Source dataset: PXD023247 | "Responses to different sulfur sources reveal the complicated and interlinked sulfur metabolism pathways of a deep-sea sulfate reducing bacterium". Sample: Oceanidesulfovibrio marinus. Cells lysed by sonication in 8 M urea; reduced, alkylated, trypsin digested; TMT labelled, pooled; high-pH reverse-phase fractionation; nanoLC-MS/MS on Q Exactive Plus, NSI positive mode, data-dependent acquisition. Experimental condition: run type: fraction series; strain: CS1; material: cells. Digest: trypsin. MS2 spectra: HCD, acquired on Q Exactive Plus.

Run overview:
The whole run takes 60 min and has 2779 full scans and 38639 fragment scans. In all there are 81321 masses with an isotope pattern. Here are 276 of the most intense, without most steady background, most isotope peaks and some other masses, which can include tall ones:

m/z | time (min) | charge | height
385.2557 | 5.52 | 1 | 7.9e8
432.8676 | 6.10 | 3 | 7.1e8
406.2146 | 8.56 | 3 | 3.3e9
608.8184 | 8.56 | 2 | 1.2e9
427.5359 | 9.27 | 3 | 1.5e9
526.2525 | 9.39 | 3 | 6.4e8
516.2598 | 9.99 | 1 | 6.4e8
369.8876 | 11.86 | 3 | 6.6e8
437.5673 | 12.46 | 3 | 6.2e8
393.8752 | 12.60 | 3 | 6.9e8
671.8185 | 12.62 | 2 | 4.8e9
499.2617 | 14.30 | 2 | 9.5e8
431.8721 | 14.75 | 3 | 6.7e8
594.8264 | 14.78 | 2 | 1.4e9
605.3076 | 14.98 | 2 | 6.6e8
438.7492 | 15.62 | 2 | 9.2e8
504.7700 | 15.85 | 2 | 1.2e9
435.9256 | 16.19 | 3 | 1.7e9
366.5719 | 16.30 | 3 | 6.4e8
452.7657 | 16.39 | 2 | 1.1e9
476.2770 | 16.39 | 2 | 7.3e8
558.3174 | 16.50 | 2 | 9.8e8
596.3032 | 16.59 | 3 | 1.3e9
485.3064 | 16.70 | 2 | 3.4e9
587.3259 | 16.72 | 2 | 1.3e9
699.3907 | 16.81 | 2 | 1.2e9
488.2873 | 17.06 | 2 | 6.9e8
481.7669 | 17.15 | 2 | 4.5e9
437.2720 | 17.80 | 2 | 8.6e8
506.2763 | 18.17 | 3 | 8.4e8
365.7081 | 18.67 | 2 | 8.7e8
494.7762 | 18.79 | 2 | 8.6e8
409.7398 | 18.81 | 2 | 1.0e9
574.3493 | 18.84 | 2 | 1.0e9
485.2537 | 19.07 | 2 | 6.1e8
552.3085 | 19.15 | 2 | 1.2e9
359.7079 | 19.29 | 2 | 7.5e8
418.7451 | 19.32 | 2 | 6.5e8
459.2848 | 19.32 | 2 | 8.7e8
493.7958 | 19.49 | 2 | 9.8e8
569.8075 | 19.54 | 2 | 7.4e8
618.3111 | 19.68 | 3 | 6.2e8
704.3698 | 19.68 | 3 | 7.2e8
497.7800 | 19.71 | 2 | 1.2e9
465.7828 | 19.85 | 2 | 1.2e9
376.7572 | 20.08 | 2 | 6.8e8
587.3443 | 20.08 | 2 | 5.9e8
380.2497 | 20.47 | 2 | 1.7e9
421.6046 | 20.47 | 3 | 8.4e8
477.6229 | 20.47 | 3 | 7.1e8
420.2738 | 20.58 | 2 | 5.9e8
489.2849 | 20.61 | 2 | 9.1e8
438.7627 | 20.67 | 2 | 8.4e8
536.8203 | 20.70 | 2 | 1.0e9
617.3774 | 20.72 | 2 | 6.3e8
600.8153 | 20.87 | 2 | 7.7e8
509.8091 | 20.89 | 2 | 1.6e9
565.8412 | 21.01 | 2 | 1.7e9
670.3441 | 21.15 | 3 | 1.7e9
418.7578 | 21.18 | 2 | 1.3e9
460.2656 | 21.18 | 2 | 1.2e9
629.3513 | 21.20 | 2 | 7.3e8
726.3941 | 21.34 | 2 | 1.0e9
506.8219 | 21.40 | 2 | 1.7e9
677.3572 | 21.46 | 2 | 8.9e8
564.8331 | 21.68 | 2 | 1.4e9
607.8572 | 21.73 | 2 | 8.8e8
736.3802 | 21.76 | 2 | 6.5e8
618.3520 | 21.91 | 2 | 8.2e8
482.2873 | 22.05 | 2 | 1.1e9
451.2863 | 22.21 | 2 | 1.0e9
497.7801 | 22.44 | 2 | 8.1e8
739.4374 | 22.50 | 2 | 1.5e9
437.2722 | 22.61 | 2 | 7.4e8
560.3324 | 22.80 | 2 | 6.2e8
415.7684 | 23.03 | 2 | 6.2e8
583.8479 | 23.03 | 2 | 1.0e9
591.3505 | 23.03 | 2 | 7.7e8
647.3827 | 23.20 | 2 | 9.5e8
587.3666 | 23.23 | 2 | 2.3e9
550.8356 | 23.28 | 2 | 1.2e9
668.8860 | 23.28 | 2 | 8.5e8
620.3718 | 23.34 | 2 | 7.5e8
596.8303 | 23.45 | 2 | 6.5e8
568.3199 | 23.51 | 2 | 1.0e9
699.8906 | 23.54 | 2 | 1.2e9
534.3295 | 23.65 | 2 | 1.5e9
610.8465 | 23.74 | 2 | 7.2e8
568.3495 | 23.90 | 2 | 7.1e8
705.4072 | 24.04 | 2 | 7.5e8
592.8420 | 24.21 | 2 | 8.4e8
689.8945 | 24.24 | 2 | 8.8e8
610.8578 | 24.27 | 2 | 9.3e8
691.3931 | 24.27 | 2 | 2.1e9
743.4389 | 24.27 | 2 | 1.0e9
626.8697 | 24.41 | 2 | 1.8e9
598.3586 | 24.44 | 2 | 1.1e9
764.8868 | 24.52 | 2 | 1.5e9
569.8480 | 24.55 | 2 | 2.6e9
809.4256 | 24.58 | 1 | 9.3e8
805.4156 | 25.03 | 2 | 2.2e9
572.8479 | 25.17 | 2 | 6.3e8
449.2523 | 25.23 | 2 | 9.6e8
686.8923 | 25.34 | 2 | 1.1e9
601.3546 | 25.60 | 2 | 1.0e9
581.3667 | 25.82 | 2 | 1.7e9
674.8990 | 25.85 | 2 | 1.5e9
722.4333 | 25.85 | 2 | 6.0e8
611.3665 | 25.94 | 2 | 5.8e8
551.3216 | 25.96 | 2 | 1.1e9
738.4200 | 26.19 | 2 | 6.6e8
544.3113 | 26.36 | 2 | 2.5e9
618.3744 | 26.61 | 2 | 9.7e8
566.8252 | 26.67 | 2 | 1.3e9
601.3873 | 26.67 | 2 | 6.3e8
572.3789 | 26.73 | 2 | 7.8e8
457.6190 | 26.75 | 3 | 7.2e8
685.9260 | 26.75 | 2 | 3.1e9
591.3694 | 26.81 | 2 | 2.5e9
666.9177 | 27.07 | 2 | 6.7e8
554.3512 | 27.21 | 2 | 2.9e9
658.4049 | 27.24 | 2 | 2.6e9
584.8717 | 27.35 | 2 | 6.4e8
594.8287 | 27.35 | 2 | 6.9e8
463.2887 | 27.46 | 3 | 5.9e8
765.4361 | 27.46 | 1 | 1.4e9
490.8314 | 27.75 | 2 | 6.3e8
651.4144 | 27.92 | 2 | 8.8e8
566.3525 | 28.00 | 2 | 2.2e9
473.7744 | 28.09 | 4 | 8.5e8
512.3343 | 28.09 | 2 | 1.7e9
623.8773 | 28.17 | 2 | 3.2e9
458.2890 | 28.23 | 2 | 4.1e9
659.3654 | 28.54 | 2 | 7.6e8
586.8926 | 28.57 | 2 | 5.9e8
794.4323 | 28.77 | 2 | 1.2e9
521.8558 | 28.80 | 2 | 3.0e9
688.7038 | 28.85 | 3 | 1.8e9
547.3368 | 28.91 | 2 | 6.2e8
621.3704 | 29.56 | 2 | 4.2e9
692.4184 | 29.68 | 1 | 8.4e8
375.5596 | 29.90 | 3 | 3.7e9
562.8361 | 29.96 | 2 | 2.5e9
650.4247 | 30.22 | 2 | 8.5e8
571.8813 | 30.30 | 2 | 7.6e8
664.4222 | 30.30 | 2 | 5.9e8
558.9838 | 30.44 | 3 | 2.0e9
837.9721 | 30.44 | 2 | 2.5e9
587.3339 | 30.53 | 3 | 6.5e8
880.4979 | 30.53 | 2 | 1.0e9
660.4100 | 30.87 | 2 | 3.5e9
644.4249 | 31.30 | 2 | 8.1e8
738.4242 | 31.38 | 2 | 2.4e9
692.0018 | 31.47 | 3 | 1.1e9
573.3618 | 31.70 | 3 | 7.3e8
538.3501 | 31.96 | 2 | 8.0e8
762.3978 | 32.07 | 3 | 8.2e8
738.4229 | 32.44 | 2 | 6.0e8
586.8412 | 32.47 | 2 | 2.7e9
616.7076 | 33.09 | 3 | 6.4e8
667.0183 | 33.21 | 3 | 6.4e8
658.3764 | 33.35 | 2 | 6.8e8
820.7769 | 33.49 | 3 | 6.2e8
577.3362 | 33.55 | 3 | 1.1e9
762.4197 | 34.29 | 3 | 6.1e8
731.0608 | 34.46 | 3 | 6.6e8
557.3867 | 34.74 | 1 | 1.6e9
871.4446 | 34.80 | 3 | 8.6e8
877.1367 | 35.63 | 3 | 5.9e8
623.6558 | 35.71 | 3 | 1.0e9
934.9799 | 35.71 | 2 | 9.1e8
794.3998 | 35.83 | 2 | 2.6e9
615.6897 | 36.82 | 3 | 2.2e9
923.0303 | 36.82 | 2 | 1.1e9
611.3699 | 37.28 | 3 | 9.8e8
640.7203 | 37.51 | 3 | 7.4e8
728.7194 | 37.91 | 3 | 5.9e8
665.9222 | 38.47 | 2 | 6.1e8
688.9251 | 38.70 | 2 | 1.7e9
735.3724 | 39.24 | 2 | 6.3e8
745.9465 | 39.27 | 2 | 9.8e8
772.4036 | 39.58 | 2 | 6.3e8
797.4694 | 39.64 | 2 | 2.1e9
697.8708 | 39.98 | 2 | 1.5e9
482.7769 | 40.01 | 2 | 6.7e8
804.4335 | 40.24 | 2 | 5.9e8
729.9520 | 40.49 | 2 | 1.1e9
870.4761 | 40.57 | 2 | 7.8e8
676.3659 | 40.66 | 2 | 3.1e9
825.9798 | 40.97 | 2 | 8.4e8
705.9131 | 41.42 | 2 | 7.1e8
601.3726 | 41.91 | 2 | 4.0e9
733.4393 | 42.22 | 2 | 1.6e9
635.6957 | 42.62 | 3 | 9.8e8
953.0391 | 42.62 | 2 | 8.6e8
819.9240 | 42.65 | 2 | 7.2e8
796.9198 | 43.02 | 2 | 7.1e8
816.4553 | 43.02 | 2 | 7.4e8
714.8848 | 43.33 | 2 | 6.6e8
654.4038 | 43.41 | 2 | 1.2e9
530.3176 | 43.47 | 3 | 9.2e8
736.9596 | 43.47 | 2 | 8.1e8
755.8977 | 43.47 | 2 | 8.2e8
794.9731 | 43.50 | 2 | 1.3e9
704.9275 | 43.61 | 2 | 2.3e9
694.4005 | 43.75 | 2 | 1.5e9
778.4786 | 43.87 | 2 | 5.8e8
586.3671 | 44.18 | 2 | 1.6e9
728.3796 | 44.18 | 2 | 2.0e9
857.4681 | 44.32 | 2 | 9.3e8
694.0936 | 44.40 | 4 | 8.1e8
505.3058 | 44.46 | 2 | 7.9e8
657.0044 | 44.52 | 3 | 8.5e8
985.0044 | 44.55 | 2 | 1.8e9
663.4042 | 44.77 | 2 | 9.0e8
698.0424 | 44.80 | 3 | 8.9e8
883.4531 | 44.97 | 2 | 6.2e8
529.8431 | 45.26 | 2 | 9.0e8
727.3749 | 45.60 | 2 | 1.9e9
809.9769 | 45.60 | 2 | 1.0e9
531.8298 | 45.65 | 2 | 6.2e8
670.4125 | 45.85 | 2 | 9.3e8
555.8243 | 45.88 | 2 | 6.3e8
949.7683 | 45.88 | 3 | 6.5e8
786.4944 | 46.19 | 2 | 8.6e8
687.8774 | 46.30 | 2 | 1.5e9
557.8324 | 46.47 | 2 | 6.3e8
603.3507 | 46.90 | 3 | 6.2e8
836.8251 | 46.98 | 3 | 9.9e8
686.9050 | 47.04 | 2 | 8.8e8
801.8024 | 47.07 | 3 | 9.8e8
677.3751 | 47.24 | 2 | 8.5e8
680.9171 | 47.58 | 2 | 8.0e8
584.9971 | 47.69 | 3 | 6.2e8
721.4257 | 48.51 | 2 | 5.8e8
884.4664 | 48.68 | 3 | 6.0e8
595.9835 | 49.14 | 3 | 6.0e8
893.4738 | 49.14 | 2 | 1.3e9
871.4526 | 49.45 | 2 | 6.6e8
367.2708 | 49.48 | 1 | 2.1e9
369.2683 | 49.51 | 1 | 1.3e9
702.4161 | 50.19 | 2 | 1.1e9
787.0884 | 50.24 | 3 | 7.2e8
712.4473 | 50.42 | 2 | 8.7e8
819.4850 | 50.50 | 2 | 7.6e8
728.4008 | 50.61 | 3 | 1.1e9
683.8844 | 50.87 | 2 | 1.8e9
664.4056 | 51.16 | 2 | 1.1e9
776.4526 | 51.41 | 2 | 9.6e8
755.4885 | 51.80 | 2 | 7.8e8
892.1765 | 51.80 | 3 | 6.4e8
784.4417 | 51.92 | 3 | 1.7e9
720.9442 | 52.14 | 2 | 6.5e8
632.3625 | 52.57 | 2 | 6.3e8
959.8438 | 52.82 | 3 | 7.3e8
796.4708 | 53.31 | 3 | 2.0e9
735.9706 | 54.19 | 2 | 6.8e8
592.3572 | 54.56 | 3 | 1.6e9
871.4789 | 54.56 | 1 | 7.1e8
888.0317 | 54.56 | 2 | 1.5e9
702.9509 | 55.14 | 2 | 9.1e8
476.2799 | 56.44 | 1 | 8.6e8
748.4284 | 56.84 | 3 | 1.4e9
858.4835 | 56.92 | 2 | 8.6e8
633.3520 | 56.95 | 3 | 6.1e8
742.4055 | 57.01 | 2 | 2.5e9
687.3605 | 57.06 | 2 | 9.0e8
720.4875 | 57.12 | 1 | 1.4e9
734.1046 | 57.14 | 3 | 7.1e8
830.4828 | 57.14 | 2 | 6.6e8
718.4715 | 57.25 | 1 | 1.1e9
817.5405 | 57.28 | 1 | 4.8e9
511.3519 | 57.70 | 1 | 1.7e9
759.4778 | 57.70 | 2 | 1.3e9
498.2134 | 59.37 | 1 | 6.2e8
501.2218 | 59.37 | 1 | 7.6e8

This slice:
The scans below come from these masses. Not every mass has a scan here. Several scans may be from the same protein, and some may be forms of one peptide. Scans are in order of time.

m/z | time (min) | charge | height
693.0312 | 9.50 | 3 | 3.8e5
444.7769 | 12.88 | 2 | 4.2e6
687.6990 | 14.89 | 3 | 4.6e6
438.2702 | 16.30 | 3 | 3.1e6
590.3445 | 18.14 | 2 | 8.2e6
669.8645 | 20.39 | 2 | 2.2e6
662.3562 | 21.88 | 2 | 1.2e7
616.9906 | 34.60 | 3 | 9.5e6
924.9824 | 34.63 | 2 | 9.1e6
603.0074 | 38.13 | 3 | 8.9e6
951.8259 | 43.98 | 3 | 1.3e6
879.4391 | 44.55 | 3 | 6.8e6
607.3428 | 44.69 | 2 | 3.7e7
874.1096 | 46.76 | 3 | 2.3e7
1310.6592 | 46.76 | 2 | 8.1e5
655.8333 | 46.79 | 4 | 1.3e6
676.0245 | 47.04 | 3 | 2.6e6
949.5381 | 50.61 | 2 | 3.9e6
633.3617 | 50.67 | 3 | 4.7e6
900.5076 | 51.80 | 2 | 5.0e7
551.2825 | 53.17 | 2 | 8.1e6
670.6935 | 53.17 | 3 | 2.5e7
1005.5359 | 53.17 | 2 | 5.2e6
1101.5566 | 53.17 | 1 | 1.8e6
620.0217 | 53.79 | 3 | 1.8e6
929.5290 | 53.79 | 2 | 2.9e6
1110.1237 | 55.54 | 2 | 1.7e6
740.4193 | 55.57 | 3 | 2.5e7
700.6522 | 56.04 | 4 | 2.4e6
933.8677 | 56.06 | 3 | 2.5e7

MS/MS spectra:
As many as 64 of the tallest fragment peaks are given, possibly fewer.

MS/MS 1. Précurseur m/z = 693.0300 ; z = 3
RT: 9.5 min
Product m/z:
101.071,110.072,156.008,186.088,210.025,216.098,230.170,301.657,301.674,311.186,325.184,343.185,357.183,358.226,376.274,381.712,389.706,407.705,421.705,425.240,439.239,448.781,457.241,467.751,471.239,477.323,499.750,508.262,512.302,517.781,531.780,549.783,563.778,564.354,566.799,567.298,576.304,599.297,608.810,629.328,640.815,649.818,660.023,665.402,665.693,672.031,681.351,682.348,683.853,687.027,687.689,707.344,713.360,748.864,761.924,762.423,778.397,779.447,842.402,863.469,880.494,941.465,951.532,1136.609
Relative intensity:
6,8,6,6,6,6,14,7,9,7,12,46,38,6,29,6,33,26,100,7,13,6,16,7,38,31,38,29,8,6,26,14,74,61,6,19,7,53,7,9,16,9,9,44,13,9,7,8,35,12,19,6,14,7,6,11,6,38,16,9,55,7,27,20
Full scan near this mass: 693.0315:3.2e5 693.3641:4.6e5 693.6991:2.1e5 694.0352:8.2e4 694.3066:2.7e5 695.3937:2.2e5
Proposed peptide: [TMT6plex]-QM[Oxidation]AHEVGQATNTSTK[TMT6plex]
Confidence: near certain
Lower-ranked matches: none close
Source protein: Chemotaxis protein (E8L03_04815, A0ABX6NDN5)
Fragment annotation:
101.071: imm Q
110.072: imm H
186.088: int GQ
216.098: int TN
230.170: cleaved tag
357.183: b4²⁺
358.226: b1
376.274: y1
381.712: y5-NH3²⁺
421.705: b5²⁺
467.751: y7-NH3²⁺
471.239: b6²⁺
477.323: y2
499.750: b7²⁺
512.302: b3-CH4SO
531.780: y8-NH3²⁺
563.778: b8²⁺
564.354: y3
576.304: b3
599.297: b9²⁺
640.815: b10-H2O²⁺
649.818: b10²⁺
665.402: y4
687.027: parent-H2O³⁺
713.360: b4
762.423: y5-NH3
778.397: y13-NH3²⁺
779.447: y5
842.402: b5
863.469: y6-NH3
880.494: y6
941.465: b6
951.532: y7
1136.609: y9

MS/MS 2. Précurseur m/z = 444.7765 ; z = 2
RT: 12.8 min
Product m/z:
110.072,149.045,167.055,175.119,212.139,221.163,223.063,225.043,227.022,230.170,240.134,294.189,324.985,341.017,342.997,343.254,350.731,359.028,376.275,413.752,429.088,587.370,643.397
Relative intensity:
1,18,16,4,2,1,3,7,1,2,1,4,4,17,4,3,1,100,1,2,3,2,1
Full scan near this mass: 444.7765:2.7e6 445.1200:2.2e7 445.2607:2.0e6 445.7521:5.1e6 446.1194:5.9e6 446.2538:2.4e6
Proposed peptide: [TMT6plex]-SALAAAR
Confidence: toss-up
Lower-ranked matches: none close
Source protein: Malonyl CoA-acyl carrier protein transacylase (E8L03_00730, A0ABX6NAB1), if the peptide is right
Fragment annotation:
175.119: y1
230.170: cleaved tag
643.397: b5

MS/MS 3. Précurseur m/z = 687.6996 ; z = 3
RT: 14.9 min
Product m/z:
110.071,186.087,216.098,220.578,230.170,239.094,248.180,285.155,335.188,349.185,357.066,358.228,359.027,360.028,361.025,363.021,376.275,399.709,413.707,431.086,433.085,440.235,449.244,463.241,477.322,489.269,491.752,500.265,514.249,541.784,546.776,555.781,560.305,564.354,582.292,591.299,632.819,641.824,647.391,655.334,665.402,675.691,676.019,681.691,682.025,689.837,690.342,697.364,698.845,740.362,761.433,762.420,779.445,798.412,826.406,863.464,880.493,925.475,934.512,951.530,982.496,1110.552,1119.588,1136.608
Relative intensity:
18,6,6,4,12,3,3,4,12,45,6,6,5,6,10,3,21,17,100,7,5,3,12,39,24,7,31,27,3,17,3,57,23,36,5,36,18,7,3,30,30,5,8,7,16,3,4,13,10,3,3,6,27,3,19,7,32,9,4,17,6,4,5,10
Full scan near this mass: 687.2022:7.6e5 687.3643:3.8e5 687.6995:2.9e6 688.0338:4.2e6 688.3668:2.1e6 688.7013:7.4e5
Compared with scan 1, this peptide measures about 15.99 Da lighter. Recurring here: that scan's y1, y2, y3, y4, y5, y6, y7 and y9. Moved by the same mass, divided by the ion's charge: that scan's b3 to 560.305, b4 to 697.364, b4²⁺ to 349.185, b5 to 826.406, b5²⁺ to 413.707.
Proposed peptide: [TMT6plex]-QMAHEVGQATNTSTK[TMT6plex]
Confidence: near certain
Lower-ranked matches: none close
Source protein: Chemotaxis protein (E8L03_04815, A0ABX6NDN5)
Fragment annotation:
110.071: imm H
186.087: int GQ
216.098: int TN
230.170: cleaved tag
285.155: int VGQ
349.185: b4²⁺
358.228: b1
376.275: y1
413.707: b5²⁺
463.241: b6²⁺
477.322: y2
489.269: b2
491.752: b7²⁺
546.776: b8-H2O²⁺
555.781: b8²⁺
560.305: b3
564.354: y3
582.292: b9-H2O²⁺
591.299: b9²⁺
632.819: b10-H2O²⁺
641.824: b10²⁺
647.391: y4-H2O
665.402: y4
681.691: parent-H2O³⁺
682.025: parent-NH3³⁺
689.837: b11-H2O²⁺
690.342: b11-H2O²⁺ M+1
697.364: b4
698.845: b11²⁺
740.362: b12-H2O²⁺
761.433: y5-H2O
762.420: y5-NH3
779.445: y5
798.412: a5
826.406: b5
863.464: y6-NH3
880.493: y6
925.475: b6
951.530: y7
982.496: b7
1110.552: b8
1119.588: y9-NH3
1136.608: y9

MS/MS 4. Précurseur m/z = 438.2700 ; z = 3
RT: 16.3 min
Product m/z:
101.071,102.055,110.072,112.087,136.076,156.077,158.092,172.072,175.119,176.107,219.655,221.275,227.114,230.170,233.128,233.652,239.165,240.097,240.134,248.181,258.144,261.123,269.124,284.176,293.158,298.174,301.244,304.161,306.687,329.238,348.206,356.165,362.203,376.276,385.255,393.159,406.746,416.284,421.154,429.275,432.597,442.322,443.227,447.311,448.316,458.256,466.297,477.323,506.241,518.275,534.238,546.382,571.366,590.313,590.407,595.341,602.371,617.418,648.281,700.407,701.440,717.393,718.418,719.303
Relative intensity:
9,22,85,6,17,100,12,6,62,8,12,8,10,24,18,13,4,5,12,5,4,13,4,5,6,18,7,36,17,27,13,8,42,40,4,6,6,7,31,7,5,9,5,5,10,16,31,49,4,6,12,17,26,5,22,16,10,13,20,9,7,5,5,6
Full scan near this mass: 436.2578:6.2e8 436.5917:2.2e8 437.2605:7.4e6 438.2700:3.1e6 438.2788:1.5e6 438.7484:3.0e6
Proposed peptide: [TMT6plex]-VHEQLTK[TMT6plex]
Confidence: near certain
Lower-ranked matches: none close
Source protein: Chemotaxis protein (E8L03_04815, A0ABX6NDN5)
Fragment annotation:
101.071: imm Q
102.055: imm E
110.072: imm H
230.170: cleaved tag
233.652: b2²⁺
239.165: y2²⁺
298.174: b3²⁺
301.244: a1
329.238: b1
362.203: b4²⁺
376.276: y1
432.597: parent-NH3³⁺
466.297: b2
477.323: y2
590.407: y3
595.341: b3
701.440: y4-NH3

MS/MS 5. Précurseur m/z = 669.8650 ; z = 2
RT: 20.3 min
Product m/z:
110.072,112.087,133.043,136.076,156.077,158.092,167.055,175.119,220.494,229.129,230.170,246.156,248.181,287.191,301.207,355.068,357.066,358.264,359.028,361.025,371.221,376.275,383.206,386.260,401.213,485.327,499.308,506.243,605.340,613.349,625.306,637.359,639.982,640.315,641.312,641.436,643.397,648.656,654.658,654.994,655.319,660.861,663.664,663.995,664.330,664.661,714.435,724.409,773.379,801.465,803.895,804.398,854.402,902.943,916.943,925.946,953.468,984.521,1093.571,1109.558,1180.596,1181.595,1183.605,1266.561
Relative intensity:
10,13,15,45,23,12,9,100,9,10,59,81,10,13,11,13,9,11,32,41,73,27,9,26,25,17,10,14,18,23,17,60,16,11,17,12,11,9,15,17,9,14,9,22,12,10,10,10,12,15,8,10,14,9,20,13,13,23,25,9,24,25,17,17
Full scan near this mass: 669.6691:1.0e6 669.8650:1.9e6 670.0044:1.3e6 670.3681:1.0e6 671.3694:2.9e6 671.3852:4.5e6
Proposed peptide: [TMT6plex]-GVVSAASYEAR
Confidence: near certain
Lower-ranked matches: none close
Source protein: DNA polymerase IV (dinB, A0A6P1ZFX7)
Fragment annotation:
112.087: imm R-NH3
136.076: imm Y
158.092: y1-NH3
175.119: y1
229.129: y2-NH3
230.170: cleaved tag
246.156: y2
287.191: b1
358.264: a2
386.260: b2
485.327: b3
643.397: b5
660.861: parent-H2O²⁺
714.435: b6
801.465: b7
854.402: y8
953.468: y9
1093.571: b9

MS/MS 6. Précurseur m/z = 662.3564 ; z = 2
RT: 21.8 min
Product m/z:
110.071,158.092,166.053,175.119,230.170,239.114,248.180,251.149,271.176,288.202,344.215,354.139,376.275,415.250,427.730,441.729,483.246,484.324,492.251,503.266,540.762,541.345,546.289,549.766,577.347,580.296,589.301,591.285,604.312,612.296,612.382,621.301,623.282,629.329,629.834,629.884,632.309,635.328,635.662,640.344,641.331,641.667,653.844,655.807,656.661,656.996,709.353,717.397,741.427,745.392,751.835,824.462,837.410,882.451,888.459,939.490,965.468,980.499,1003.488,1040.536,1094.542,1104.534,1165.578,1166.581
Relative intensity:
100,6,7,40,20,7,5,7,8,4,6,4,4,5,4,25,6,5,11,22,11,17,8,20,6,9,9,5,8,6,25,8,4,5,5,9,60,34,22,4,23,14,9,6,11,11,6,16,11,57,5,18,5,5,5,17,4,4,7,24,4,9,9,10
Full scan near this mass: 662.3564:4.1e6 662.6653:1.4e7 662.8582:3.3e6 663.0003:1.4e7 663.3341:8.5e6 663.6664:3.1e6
Proposed peptide: [TMT6plex]-NAMYQQALR
Confidence: very likely
Lower-ranked matches: none close
Source protein: DUF4115 domain-containing protein (E8L03_04280, A0ABX6NC64)
Fragment annotation:
158.092: y1-NH3
175.119: y1
230.170: cleaved tag
271.176: y2-NH3
288.202: y2
344.215: b1
415.250: b2
546.289: b3
653.844: parent-NH3²⁺
709.353: b4
837.410: b5
965.468: b6
980.499: y8
Probably mixed in: [TMT6plex]-TGDEIHTDM[Oxidation]EAGPVLR, 3+, precursor 662.66. Ions: y4 484.324, b3 503.266, y5 541.345, y6 612.382, b4 632.309, y7 741.427, b5 745.392, b6 882.451, y8 888.459, y9 1003.488, y10 1104.534

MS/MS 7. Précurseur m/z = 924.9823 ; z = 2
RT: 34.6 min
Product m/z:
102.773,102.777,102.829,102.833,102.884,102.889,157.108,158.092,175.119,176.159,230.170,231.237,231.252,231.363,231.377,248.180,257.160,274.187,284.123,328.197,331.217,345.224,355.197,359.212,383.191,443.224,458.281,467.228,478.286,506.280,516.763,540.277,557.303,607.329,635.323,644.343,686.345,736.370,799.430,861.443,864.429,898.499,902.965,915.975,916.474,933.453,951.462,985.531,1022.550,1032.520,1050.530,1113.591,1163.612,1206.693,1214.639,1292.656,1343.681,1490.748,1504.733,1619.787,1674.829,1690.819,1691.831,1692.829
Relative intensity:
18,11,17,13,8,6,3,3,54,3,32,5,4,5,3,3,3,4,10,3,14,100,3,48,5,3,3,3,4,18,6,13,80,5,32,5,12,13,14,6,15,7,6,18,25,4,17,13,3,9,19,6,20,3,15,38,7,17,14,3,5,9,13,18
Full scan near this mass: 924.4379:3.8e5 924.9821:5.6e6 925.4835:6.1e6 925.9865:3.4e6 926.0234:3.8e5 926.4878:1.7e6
Proposed peptide: [TMT6plex]-EFETQSVIEPDAVR
Confidence: near certain
Lower-ranked matches: none close
Source protein: Malonyl CoA-acyl carrier protein transacylase (E8L03_00730, A0ABX6NAB1)
Fragment annotation:
157.108: y1-H2O
158.092: y1-NH3
175.119: y1
230.170: cleaved tag
257.160: y2-NH3
274.187: y2
284.123: int PDA
328.197: y3-NH3
331.217: a1
345.224: y3
359.212: b1
383.191: int PDAV
443.224: y4-NH3
478.286: a2
506.280: b2
540.277: y5-NH3
557.303: y5
607.329: a3
635.323: b3
686.345: y6
736.370: b4
799.430: y7
864.429: b5
898.499: y8
915.975: parent-H2O²⁺
916.474: parent-NH3²⁺
933.453: b6-H2O
951.462: b6
985.531: y9
1032.520: b7-H2O
1050.530: b7
1113.591: y10
1163.612: b8
1214.639: y11
1292.656: b9
1343.681: y12
1490.748: y13
1504.733: b11
1674.829: b13

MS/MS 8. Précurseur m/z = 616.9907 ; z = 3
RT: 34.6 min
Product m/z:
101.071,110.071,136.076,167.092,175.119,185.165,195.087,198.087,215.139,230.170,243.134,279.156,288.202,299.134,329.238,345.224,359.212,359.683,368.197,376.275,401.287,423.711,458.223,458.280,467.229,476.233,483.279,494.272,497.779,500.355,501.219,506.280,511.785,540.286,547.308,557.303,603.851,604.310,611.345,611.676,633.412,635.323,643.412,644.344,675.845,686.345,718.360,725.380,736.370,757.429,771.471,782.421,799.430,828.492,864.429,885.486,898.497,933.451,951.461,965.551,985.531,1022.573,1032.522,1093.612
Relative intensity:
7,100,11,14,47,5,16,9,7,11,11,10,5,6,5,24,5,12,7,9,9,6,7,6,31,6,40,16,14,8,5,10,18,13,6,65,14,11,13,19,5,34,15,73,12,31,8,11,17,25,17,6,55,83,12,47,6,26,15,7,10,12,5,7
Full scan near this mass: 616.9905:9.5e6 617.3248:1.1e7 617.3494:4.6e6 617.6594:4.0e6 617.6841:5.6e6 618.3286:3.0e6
The same neutral mass as scan 7, at another charge and at about the same time. Recurring here: scan 7's b6, y1, y3, y5, y6, y7, y8 and y9.
Proposed peptide: [TMT6plex]-EFETQSVIEPDAVR
Confidence: near certain
Lower-ranked matches: none close
Source protein: Malonyl CoA-acyl carrier protein transacylase (E8L03_00730, A0ABX6NAB1)
Fragment annotation:
101.071: imm Q
175.119: y1
230.170: cleaved tag
279.156: y5²⁺
345.224: y3
359.212: b1
506.280: b2
557.303: y5
635.323: b3
686.345: y6
718.360: b4-H2O
736.370: b4
799.430: y7
864.429: b5
898.497: y8
933.451: b6-H2O
951.461: b6
985.531: y9
1032.522: b7-H2O

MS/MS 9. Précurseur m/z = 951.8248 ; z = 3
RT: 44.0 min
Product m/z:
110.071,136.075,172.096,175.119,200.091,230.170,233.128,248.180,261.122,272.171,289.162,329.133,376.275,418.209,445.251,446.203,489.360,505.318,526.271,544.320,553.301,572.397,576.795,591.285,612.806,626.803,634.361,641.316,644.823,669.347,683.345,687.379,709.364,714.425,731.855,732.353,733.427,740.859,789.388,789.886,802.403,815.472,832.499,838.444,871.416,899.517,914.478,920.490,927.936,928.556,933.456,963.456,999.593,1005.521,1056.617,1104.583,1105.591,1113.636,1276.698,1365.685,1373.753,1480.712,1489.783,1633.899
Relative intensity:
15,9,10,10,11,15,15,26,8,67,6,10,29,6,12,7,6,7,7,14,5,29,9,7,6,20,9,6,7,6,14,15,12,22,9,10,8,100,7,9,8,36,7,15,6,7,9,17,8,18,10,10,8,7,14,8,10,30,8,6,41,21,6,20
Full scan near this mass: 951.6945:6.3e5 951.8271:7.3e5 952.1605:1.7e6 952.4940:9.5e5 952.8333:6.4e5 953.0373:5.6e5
Proposed peptide: [TMT6plex]-NSPSQYVVSGEAEAVDAM[Oxidation]AQPVK[TMT6plex] picked at isotope +2
Confidence: long shot
Lower-ranked matches: none close
Source protein: Malonyl CoA-acyl carrier protein transacylase (E8L03_00730, A0ABX6NAB1), if the peptide is right
Fragment annotation:
136.075: imm Y
230.170: cleaved tag
376.275: y1
572.397: y3
802.403: y13²⁺
1005.521: b7
1104.583: b8
1105.591: b8 M+1

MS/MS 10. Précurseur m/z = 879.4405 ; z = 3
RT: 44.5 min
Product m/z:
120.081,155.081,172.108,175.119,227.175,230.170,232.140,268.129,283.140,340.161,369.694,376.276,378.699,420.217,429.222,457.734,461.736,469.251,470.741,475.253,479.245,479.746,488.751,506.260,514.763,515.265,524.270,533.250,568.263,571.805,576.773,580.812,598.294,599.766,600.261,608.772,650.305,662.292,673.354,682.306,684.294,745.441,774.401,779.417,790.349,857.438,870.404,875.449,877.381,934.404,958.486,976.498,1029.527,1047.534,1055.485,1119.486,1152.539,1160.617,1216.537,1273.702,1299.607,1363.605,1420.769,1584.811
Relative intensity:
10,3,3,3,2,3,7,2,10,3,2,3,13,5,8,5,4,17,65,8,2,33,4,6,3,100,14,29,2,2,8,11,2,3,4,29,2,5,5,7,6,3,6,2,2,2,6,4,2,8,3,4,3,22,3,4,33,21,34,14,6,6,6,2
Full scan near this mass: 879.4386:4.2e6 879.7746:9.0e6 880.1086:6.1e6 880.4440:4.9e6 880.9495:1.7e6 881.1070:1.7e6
Proposed peptide: [TMT6plex]-MNPTTTTALLFPGQGSQEPGM[Oxidation]GR
Confidence: near certain
Lower-ranked matches: none close
Source protein: Malonyl CoA-acyl carrier protein transacylase (E8L03_00730, A0ABX6NAB1)
Fragment annotation:
120.081: imm F
175.119: y1
230.170: cleaved tag
232.140: y2
283.140: int PGQ
340.161: int PGQG
469.251: y5-CH4SO
475.253: b2
533.250: y5
576.773: y12-CH4SO²⁺
598.294: y6-CH4SO
599.766: y12-H2O²⁺
600.261: y12-NH3²⁺
608.772: y12²⁺
650.305: y13-CH4SO²⁺
662.292: y6
673.354: b4
682.306: y13²⁺
774.401: b5
790.349: y7
857.438: b6-H2O
870.404: y9-CH4SO
875.449: b6
877.381: y8
934.404: y9
958.486: b7-H2O
976.498: b7
1029.527: b8-H2O
1047.534: b8
1055.485: y11-CH4SO
1119.486: y11
1152.539: y12-CH4SO
1160.617: b9
1216.537: y12
1273.702: b10
1299.607: y13-CH4SO
1363.605: y13
1420.769: b11

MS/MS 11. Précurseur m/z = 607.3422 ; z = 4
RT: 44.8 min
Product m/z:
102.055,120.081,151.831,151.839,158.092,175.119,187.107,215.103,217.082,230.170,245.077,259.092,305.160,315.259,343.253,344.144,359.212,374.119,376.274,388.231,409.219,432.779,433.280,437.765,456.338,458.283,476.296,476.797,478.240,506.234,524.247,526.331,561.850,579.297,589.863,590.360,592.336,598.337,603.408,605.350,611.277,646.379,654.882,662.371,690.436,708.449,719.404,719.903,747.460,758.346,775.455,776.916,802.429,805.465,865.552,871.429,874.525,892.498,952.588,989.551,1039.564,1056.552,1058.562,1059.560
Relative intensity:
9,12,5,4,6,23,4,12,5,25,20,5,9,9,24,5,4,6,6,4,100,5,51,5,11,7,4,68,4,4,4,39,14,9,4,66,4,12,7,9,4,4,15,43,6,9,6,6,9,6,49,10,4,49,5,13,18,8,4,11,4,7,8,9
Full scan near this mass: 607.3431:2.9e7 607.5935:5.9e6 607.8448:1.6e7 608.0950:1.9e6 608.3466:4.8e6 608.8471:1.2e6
Proposed peptide: no confident match

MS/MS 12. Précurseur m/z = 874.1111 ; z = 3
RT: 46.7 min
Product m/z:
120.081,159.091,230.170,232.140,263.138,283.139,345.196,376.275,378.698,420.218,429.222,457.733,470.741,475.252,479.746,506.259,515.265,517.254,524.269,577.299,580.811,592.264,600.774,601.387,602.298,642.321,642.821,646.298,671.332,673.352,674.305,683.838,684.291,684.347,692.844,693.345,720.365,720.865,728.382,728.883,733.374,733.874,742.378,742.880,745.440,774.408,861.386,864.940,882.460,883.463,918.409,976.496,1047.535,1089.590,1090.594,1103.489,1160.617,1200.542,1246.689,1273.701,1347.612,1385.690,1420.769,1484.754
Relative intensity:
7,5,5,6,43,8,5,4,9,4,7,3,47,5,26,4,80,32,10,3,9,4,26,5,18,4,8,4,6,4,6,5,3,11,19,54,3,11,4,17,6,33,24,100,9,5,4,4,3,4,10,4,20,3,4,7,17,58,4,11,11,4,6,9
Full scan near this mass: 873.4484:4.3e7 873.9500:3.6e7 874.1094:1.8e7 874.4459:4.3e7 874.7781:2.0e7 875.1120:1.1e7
Against scan 10, the neutral mass is about 15.99 Da lighter. Shared peaks include that scan's b4, b5, b7, b8, b9, b10, b11 and y2. Moved by the same mass: scan 10's y5 to 517.254, y6 to 646.298, y8 to 861.386, y9 to 918.409, y11 to 1103.489.
Proposed peptide: [TMT6plex]-MNPTTTTALLFPGQGSQEPGMGR
Confidence: near certain
Lower-ranked matches: none close
Source protein: Malonyl CoA-acyl carrier protein transacylase (E8L03_00730, A0ABX6NAB1)
Fragment annotation:
120.081: imm F
230.170: cleaved tag
232.140: y2
283.139: int PGQ
475.252: b2
517.254: y5
592.264: y12-NH3²⁺
600.774: y12²⁺
646.298: y6
673.352: b4
674.305: y13²⁺
774.408: b5
861.386: y8
918.409: y9
976.496: b7
1047.535: b8
1103.489: y11
1160.617: b9
1200.542: y12
1273.701: b10
1347.612: y13
1420.769: b11

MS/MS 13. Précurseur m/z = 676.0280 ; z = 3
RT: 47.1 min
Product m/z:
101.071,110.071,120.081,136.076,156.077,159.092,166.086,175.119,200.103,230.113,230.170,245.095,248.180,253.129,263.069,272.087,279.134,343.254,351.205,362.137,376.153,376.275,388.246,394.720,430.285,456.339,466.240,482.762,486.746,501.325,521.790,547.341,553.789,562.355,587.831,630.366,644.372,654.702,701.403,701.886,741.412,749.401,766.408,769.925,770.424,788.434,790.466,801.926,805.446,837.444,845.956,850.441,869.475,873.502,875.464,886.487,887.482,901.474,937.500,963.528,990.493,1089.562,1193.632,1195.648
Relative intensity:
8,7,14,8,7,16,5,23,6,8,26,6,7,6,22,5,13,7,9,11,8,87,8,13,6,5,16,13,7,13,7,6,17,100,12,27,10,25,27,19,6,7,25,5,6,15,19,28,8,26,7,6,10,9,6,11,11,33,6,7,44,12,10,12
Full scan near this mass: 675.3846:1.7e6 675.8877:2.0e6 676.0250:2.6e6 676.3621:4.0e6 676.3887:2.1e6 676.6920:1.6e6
Proposed peptide: [TMT6plex]-SLAEASSDVM[Oxidation]DLWK[TMT6plex]
Confidence: near certain
Lower-ranked matches: none close
Source protein: Malonyl CoA-acyl carrier protein transacylase (E8L03_00730, A0ABX6NAB1)
Fragment annotation:
159.092: imm W
230.170: cleaved tag
362.137: int DVM[Oxidation]
376.153: int M[Oxidation]DL
376.275: y1
430.285: b2
501.325: b3
562.355: y2
630.366: b4
701.403: b5
770.424: b6-H2O
788.434: b6
790.466: y4
873.502: y5-CH4SO
875.464: b7
937.500: y5
990.493: b8
1089.562: b9

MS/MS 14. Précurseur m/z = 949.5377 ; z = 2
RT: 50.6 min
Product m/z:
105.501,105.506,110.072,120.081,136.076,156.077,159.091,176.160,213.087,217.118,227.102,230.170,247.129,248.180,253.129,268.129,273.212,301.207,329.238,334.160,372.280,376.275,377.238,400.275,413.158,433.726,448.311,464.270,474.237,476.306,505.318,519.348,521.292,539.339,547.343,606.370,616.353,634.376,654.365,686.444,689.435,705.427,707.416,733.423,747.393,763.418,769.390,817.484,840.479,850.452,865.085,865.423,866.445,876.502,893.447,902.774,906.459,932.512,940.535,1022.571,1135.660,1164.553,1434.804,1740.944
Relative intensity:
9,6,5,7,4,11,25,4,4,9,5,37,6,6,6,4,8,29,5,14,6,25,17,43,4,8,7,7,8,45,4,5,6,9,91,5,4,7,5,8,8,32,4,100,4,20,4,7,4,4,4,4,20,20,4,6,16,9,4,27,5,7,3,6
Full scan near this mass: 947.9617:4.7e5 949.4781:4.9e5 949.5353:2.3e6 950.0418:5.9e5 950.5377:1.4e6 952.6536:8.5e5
Proposed peptide: [TMT6plex]-AYGLELPAFTTEK[TMT6plex]
Confidence: near certain
Lower-ranked matches: none close
Source protein: Molybdopterin-dependent oxidoreductase (DQK91_09125, A0A6P1ZGC5)
Fragment annotation:
120.081: imm F
136.076: imm Y
230.170: cleaved tag
273.212: a1
301.207: b1
376.275: y1
464.270: b2
505.318: y2
521.292: b3
606.370: y3
634.376: b4
707.416: y4
763.418: b5
876.502: b6
940.535: parent-H2O²⁺
1022.571: y7
1135.660: y8
1434.804: y11

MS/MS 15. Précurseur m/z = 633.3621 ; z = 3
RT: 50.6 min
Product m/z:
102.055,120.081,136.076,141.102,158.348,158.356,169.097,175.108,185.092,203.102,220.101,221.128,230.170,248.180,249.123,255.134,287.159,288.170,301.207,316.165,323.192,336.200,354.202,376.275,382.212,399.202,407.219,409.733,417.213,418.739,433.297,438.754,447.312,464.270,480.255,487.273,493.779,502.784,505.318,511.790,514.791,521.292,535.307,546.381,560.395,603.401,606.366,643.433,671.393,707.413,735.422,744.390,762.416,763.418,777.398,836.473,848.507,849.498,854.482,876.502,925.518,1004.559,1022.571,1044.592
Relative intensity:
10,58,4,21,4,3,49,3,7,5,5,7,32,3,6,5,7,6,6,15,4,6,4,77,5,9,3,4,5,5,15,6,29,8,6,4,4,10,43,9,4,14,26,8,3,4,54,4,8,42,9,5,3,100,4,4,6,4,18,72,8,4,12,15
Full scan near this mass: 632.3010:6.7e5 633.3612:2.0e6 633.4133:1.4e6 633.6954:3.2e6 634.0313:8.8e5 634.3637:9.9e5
The same neutral mass as scan 14, in a different charge state and at about the same time. The peaks in common include that scan's b3, b5, b6, y1, y2, y3, y4 and y7.
Proposed peptide: [TMT6plex]-AYGLELPAFTTEK[TMT6plex]
Confidence: near certain
Lower-ranked matches: none close
Source protein: Molybdopterin-dependent oxidoreductase (DQK91_09125, A0A6P1ZGC5)
Fragment annotation:
102.055: imm E
120.081: imm F
136.076: imm Y
141.102: int PA-CO
169.097: int PA
175.108: int TT-CO
185.092: int TT-H2O
203.102: int TT
221.128: int FT-CO
230.170: cleaved tag
249.123: int FT
301.207: b1
316.165: int PAF
376.275: y1
417.213: int PAFT
418.739: y5-H2O²⁺
464.270: b2
502.784: y7-H2O²⁺
505.318: y2
511.790: y7²⁺
521.292: b3
606.366: y3
707.413: y4
735.422: a5
763.418: b5
836.473: y5-H2O
848.507: a6
854.482: y5
876.502: b6
925.518: y6
1004.559: y7-H2O
1022.571: y7
1044.592: b8

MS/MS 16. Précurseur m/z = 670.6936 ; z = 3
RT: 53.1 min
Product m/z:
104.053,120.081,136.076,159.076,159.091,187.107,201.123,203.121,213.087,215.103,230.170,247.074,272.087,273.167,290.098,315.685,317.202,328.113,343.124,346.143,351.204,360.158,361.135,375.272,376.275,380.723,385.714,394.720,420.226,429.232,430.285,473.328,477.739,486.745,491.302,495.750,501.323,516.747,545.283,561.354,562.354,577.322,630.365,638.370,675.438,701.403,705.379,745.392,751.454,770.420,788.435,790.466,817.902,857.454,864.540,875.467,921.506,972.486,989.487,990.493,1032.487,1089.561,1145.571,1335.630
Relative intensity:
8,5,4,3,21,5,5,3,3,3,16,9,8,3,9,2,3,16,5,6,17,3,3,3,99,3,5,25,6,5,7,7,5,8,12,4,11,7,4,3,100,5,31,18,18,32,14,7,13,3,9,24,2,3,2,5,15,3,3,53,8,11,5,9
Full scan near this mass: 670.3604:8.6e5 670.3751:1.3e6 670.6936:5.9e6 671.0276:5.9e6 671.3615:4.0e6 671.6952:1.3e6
Against scan 13, this peptide measures about 16.00 Da lighter. Recurring here: scan 13's b5, b6, b7, b8, b9, y1, y2 and y4. Moved by the same mass: that scan's y5 to 921.506.
Proposed peptide: [TMT6plex]-SLAEASSDVMDLWK[TMT6plex]
Confidence: near certain
Lower-ranked matches: none close
Source protein: Malonyl CoA-acyl carrier protein transacylase (E8L03_00730, A0ABX6NAB1)
Fragment annotation:
104.053: imm M
159.076: int AS
159.091: imm W
187.107: int DV-CO
215.103: int DV
230.170: cleaved tag
247.074: int MD
272.087: int SSD-H2O
273.167: y2-NH3²⁺
290.098: int SSD
317.202: b1
346.143: int DVM
360.158: int MDL
361.135: int ASSD
376.275: y1
430.285: b2
473.328: a3
501.323: b3
562.354: y2
630.365: b4
675.438: y3
701.403: b5
770.420: b6-H2O
788.435: b6
790.466: y4
857.454: b7-H2O
875.467: b7
921.506: y5
972.486: b8-H2O
990.493: b8
1089.561: b9
1335.630: b11
Probably mixed in: [TMT6plex]-SLM[Oxidation]QPDDLILFDK[TMT6plex], 3+, precursor 670.37. Ions: y2 491.302, b3 577.322, y3 638.370, b4 705.379, y4 751.454, y5 864.540, b7 1032.487, b8 1145.571

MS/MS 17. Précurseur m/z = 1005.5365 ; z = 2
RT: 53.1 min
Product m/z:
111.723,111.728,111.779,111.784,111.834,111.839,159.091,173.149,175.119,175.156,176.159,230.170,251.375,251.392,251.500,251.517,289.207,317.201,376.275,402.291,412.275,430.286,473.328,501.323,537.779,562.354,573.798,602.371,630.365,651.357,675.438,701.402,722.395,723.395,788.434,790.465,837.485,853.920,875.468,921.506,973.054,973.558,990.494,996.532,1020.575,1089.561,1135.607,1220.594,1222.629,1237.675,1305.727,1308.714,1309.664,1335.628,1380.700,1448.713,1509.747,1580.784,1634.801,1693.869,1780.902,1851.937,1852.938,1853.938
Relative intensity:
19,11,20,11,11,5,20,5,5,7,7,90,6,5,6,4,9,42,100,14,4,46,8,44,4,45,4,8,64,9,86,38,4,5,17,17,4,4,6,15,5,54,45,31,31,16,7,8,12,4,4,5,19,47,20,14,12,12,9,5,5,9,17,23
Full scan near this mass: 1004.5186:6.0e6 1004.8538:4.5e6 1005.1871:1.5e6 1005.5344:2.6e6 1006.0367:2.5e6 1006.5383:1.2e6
The same neutral mass as scan 16, at another charge and at about the same time. Recurring here: that scan's b8, b9, b11, y1, y2, y3, y4 and y5.
Proposed peptide: [TMT6plex]-SLAEASSDVMDLWK[TMT6plex]
Confidence: near certain
Lower-ranked matches: none close
Source protein: Malonyl CoA-acyl carrier protein transacylase (E8L03_00730, A0ABX6NAB1)
Fragment annotation:
159.091: imm W
230.170: cleaved tag
289.207: a1
317.201: b1
376.275: y1
402.291: a2
412.275: b2-H2O
430.286: b2
473.328: a3
501.323: b3
562.354: y2
602.371: a4
630.365: b4
675.438: y3
701.402: b5
788.434: b6
790.465: y4
875.468: b7
921.506: y5
990.494: b8
996.532: parent-H2O²⁺
1020.575: y6
1089.561: b9
1135.607: y7
1220.594: b10
1222.629: y8
1309.664: y9
1335.628: b11
1380.700: y10
1448.713: b12
1509.747: y11
1580.784: y12
1634.801: b13
1693.869: y13

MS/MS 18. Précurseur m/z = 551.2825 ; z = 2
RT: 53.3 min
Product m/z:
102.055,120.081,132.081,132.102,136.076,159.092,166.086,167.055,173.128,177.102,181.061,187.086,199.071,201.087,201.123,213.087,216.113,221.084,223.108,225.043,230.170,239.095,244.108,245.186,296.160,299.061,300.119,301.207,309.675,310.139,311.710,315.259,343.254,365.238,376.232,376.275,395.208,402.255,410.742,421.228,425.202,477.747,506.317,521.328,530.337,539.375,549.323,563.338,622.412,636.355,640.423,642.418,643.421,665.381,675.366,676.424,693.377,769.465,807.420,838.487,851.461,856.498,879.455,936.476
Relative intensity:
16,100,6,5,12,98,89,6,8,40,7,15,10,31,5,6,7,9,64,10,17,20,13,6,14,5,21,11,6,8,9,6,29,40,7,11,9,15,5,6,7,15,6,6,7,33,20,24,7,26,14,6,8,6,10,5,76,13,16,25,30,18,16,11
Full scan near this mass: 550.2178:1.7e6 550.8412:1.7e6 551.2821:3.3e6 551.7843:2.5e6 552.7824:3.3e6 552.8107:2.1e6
Proposed peptide: [TMT6plex]-ATFSGWGF
Confidence: near certain
Lower-ranked matches: none close
Source protein: Formate dehydrogenase accessory protein FdhE (DQK91_10850, A0A6P1ZIW9)
Fragment annotation:
120.081: imm F
159.092: imm W
166.086: y1
216.113: int GW-CO
223.108: y2
230.170: cleaved tag
244.108: int GW
301.207: b1
402.255: b2
521.328: a3
549.323: b3
636.355: b4
665.381: a5
675.366: b5-H2O
693.377: b5
851.461: a6
879.455: b6
936.476: b7

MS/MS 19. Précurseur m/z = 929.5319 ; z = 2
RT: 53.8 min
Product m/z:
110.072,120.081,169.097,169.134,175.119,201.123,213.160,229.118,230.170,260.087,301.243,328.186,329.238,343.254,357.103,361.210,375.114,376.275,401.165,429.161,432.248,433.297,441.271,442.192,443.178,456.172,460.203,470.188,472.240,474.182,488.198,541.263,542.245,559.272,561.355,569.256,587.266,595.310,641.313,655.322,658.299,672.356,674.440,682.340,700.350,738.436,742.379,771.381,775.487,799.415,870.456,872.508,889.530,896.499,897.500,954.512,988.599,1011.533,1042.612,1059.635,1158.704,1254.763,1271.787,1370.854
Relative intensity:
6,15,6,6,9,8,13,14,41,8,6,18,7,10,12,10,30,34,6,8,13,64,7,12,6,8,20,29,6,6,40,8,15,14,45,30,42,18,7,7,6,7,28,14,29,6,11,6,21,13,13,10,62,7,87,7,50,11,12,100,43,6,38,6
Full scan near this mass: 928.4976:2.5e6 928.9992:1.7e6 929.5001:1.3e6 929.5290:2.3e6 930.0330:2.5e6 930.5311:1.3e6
Proposed peptide: SGDDLVLVAVNTLQGK[TMT6plex]
Confidence: near certain
Lower-ranked matches: none close
Source protein: Molybdopterin-dependent oxidoreductase (DQK91_09125, A0A6P1ZGC5)
Fragment annotation:
201.123: int DL-CO
213.160: int LV
229.118: int DL
230.170: cleaved tag
260.087: b3
328.186: int DLV
357.103: b4-H2O
375.114: b4
376.275: y1
401.165: int GDDL
433.297: y2
441.271: int DLVL
460.203: a5
470.188: b5-H2O
488.198: b5
559.272: a6
561.355: y3
569.256: b6-H2O
587.266: b6
672.356: a7
674.440: y4
682.340: b7-H2O
700.350: b7
775.487: y5
799.415: b8
870.456: b9
872.508: y6-NH3
889.530: y6
988.599: y7
1042.612: y8-NH3
1059.635: y8
1158.704: y9
1254.763: y10-NH3
1271.787: y10
1370.854: y11

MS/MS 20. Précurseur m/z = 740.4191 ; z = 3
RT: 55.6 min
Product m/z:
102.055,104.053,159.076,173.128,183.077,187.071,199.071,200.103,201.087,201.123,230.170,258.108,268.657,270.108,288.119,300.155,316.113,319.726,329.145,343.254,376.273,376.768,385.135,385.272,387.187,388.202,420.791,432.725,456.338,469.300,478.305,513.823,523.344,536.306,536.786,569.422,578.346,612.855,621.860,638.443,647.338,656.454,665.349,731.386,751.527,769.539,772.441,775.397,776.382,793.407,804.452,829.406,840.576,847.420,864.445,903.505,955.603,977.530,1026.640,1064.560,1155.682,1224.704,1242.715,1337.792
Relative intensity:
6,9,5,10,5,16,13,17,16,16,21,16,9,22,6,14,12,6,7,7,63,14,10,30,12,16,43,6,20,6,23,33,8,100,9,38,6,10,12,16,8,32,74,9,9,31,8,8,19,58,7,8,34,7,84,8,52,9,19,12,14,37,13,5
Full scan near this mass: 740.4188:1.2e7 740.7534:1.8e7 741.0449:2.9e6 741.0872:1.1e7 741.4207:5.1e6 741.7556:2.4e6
Proposed peptide: [TMT6plex]-LIISLADAESIAQEC[Carbamidomethyl]K[TMT6plex]
Confidence: near certain
Lower-ranked matches: none close
Source protein: Chemotaxis protein (E8L03_04815, A0ABX6NDN5)
Fragment annotation:
102.055: imm E
159.076: int AD-CO
173.128: int IS-CO
183.077: int AE-H2O
187.071: int AD
200.103: int AQ
201.087: int AE
201.123: int IS
230.170: cleaved tag
258.108: int QE
268.657: y2²⁺
270.108: int AES-H2O
288.119: int AES
300.155: int LAD
316.113: int DAE
329.145: int AQE
343.254: b1
376.273: y1
387.187: int SLAD
388.202: y4-H2O²⁺
432.725: y5²⁺
456.338: b2
536.306: y2
569.422: b3
638.443: b4-H2O
647.338: y3-H2O
656.454: b4
665.349: y3
751.527: b5-H2O
769.539: b5
775.397: y4-H2O
776.382: y4-NH3
793.407: y4
840.576: b6
847.420: y5-NH3
864.445: y5
955.603: b7
977.530: y6
1026.640: b8
1064.560: y7
1155.682: b9
1224.704: b10-H2O
1242.715: b10
1337.792: b11-H2O

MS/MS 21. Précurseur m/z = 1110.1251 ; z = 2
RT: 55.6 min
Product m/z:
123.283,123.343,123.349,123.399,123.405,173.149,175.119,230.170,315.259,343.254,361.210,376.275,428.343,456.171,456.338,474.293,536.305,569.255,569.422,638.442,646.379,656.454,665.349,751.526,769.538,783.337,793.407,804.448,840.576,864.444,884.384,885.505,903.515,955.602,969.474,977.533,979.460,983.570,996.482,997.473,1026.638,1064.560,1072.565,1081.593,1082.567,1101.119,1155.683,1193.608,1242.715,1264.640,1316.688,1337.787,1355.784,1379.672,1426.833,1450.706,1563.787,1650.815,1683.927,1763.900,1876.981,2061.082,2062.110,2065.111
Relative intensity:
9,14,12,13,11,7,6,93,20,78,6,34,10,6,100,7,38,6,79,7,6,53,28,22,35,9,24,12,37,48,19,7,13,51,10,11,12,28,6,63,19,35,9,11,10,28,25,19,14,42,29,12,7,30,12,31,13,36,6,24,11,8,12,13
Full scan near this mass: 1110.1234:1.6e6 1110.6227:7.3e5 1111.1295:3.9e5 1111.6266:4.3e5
Same neutral mass as scan 20, at another charge and at about the same time. Recurring here: scan 20's b10, y1, y2, y3, y4, y5, y6 and y7.
Proposed peptide: [TMT6plex]-LIISLADAESIAQEC[Carbamidomethyl]K[TMT6plex]
Confidence: near certain
Lower-ranked matches: none close
Source protein: Chemotaxis protein (E8L03_04815, A0ABX6NDN5)
Fragment annotation:
230.170: cleaved tag
315.259: a1
343.254: b1
376.275: y1
428.343: a2
456.338: b2
536.305: y2
569.422: b3
638.442: b4-H2O
656.454: b4
665.349: y3
751.526: b5-H2O
769.538: b5
793.407: y4
840.576: b6
864.444: y5
955.602: b7
977.533: y6
1026.638: b8
1064.560: y7
1101.119: parent-H2O²⁺
1155.683: b9
1193.608: y8
1242.715: b10
1264.640: y9
1337.787: b11-H2O
1379.672: y10
1426.833: b12
1450.706: y11
1563.787: y12
1650.815: y13
1683.927: b14
1763.900: y14
1876.981: y15

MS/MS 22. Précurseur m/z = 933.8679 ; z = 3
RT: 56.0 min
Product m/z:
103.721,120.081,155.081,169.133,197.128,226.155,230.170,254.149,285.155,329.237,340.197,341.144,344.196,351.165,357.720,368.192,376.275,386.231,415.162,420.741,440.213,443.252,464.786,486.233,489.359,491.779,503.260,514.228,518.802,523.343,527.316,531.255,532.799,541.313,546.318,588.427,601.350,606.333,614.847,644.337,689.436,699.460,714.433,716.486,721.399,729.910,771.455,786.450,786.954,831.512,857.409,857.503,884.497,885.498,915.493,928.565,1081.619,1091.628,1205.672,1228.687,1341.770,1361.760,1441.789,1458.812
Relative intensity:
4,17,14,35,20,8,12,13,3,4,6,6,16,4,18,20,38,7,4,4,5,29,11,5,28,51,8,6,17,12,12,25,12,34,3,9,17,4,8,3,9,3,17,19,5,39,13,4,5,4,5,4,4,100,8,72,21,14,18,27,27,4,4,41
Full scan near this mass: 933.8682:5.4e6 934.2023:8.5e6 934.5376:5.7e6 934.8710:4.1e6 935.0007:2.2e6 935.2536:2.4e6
Proposed peptide: [TMT6plex]-VSNALGNPVFLPGVNYPDQVLK[TMT6plex]
Confidence: near certain
Lower-ranked matches: none close
Source protein: Chemotaxis protein (E8L03_04815, A0ABX6NDN5)
Fragment annotation:
120.081: imm F
155.081: int PG
169.133: int PV-CO
197.128: int PV
230.170: cleaved tag
254.149: int PGV
285.155: int LGN
329.237: b1
341.144: int PDQ
344.196: int PVF
368.192: int GNPV
376.275: y1
440.213: int PDQV
464.786: y6²⁺
489.359: y2
531.255: int PGVNY
546.318: y7²⁺
588.427: y3
601.350: b4
699.460: y4-NH3
714.433: b5
716.486: y4
721.399: y11-NH3²⁺
729.910: y11²⁺
771.455: b6
786.450: y12²⁺
786.954: y12²⁺ M+1
831.512: y5
857.503: a7
885.498: b7
928.565: y6
1081.619: b9
1091.628: y7
1205.672: y8
1228.687: b10
1341.770: b11
1361.760: y10
1441.789: y11-NH3
1458.812: y11

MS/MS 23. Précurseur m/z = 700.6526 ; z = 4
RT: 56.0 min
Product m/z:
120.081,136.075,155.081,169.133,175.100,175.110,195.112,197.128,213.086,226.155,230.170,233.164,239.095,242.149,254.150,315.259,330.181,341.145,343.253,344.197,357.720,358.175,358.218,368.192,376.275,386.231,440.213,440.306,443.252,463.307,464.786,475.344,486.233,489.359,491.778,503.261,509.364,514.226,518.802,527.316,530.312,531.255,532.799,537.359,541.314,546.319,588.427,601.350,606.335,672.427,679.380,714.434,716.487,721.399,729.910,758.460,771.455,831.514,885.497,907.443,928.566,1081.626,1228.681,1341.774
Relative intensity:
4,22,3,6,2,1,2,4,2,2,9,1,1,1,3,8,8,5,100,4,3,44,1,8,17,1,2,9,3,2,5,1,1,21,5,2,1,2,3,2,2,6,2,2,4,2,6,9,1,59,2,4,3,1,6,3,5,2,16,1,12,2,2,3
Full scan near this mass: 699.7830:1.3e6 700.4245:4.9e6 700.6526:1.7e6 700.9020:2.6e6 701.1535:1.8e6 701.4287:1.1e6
Same neutral mass as scan 22, in a different charge state and at about the same time. The peaks in common include that scan's y2, y3, y4, y5, y6, y6²⁺, y7²⁺ and y11²⁺.
Proposed peptide: [TMT6plex]-VSNALGNPVFLPGVNYPDQVLK[TMT6plex]
Confidence: near certain
Lower-ranked matches: none close
Source protein: Chemotaxis protein (E8L03_04815, A0ABX6NDN5)
Fragment annotation:
120.081: imm F
136.075: imm Y
230.170: cleaved tag
242.149: int ALG
254.150: int PGV
341.145: int PDQ
344.197: int PVF
368.192: int GNPV
376.275: y1
440.213: int PDQV
464.786: y6²⁺
489.359: y2
530.312: b3
531.255: int PGVNY
546.319: y7²⁺
588.427: y3
601.350: b4
714.434: b5
716.487: y4
721.399: y11-NH3²⁺
729.910: y11²⁺
771.455: b6
831.514: y5
885.497: b7
928.566: y6
1081.626: b9
1228.681: b10
1341.774: b11

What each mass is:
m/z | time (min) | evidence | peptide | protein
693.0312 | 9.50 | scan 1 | [TMT6plex]-QM[Oxidation]AHEVGQATNTSTK[TMT6plex] | Chemotaxis protein (A0ABX6NDN5)
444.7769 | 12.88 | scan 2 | [TMT6plex]-SALAAAR (uncertain) | Malonyl CoA-acyl carrier protein transacylase (A0ABX6NAB1), if the peptide is right
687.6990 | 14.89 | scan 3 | [TMT6plex]-QMAHEVGQATNTSTK[TMT6plex] | Chemotaxis protein (A0ABX6NDN5)
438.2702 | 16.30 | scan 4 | [TMT6plex]-VHEQLTK[TMT6plex] | Chemotaxis protein (A0ABX6NDN5)
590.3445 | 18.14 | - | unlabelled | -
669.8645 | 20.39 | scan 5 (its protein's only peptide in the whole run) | [TMT6plex]-GVVSAASYEAR | dinB (rests on one peptide)
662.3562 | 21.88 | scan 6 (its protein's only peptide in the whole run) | [TMT6plex]-NAMYQQALR | DUF4115 domain-containing protein (A0ABX6NC64) (rests on one peptide)
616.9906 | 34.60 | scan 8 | [TMT6plex]-EFETQSVIEPDAVR | Malonyl CoA-acyl carrier protein transacylase (A0ABX6NAB1)
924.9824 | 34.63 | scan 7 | [TMT6plex]-EFETQSVIEPDAVR | Malonyl CoA-acyl carrier protein transacylase (A0ABX6NAB1)
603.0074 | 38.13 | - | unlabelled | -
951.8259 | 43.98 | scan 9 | [TMT6plex]-NSPSQYVVSGEAEAVDAM[Oxidation]AQPVK[TMT6plex] picked at isotope +2 (only a guess) | Malonyl CoA-acyl carrier protein transacylase (A0ABX6NAB1), if the peptide is right
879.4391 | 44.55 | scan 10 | [TMT6plex]-MNPTTTTALLFPGQGSQEPGM[Oxidation]GR | Malonyl CoA-acyl carrier protein transacylase (A0ABX6NAB1)
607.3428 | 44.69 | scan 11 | unlabelled | -
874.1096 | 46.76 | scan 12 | [TMT6plex]-MNPTTTTALLFPGQGSQEPGMGR | Malonyl CoA-acyl carrier protein transacylase (A0ABX6NAB1)
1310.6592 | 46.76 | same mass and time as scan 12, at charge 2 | [TMT6plex]-MNPTTTTALLFPGQGSQEPGMGR | Malonyl CoA-acyl carrier protein transacylase (A0ABX6NAB1)
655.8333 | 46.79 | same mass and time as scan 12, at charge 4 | [TMT6plex]-MNPTTTTALLFPGQGSQEPGMGR | Malonyl CoA-acyl carrier protein transacylase (A0ABX6NAB1)
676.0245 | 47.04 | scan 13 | [TMT6plex]-SLAEASSDVM[Oxidation]DLWK[TMT6plex] | Malonyl CoA-acyl carrier protein transacylase (A0ABX6NAB1)
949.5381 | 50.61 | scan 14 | [TMT6plex]-AYGLELPAFTTEK[TMT6plex] | Molybdopterin-dependent oxidoreductase (A0A6P1ZGC5)
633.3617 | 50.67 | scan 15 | [TMT6plex]-AYGLELPAFTTEK[TMT6plex] | Molybdopterin-dependent oxidoreductase (A0A6P1ZGC5)
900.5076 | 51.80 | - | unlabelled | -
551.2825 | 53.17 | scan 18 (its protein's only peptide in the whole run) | [TMT6plex]-ATFSGWGF | Formate dehydrogenase accessory protein FdhE (A0A6P1ZIW9) (rests on one peptide)
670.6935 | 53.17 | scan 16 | [TMT6plex]-SLAEASSDVMDLWK[TMT6plex] | Malonyl CoA-acyl carrier protein transacylase (A0ABX6NAB1)
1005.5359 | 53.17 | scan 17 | [TMT6plex]-SLAEASSDVMDLWK[TMT6plex] | Malonyl CoA-acyl carrier protein transacylase (A0ABX6NAB1)
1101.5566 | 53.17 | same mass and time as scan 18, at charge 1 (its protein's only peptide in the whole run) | [TMT6plex]-ATFSGWGF | Formate dehydrogenase accessory protein FdhE (A0A6P1ZIW9) (rests on one peptide)
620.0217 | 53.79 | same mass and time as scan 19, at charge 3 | SGDDLVLVAVNTLQGK[TMT6plex] | Molybdopterin-dependent oxidoreductase (A0A6P1ZGC5)
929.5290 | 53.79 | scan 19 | SGDDLVLVAVNTLQGK[TMT6plex] | Molybdopterin-dependent oxidoreductase (A0A6P1ZGC5)
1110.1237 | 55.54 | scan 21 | [TMT6plex]-LIISLADAESIAQEC[Carbamidomethyl]K[TMT6plex] | Chemotaxis protein (A0ABX6NDN5)
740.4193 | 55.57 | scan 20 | [TMT6plex]-LIISLADAESIAQEC[Carbamidomethyl]K[TMT6plex] | Chemotaxis protein (A0ABX6NDN5)
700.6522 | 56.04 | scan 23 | [TMT6plex]-VSNALGNPVFLPGVNYPDQVLK[TMT6plex] | Chemotaxis protein (A0ABX6NDN5)
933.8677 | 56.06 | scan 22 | [TMT6plex]-VSNALGNPVFLPGVNYPDQVLK[TMT6plex] | Chemotaxis protein (A0ABX6NDN5)

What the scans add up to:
- Scans 1, 3, 4, 20, 21, 22 and 23: 4 peptides of Chemotaxis protein (E8L03_04815, A0ABX6NDN5). These scans cover residues 203-218, 548-584 and 621-627 of its 694 residues.
- Scans 7, 8, 10, 12, 13, 16 and 17: 3 peptides of Malonyl CoA-acyl carrier protein transacylase (E8L03_00730, A0ABX6NAB1). These scans cover residues 1-37 and 300-313 of its 318 residues. Scans 2 and 9 may belong here too.
- Scans 14, 15 and 19: 2 peptides of Molybdopterin-dependent oxidoreductase (DQK91_09125, A0A6P1ZGC5). These scans cover residues 42-54 and 89-104 of its 156 residues.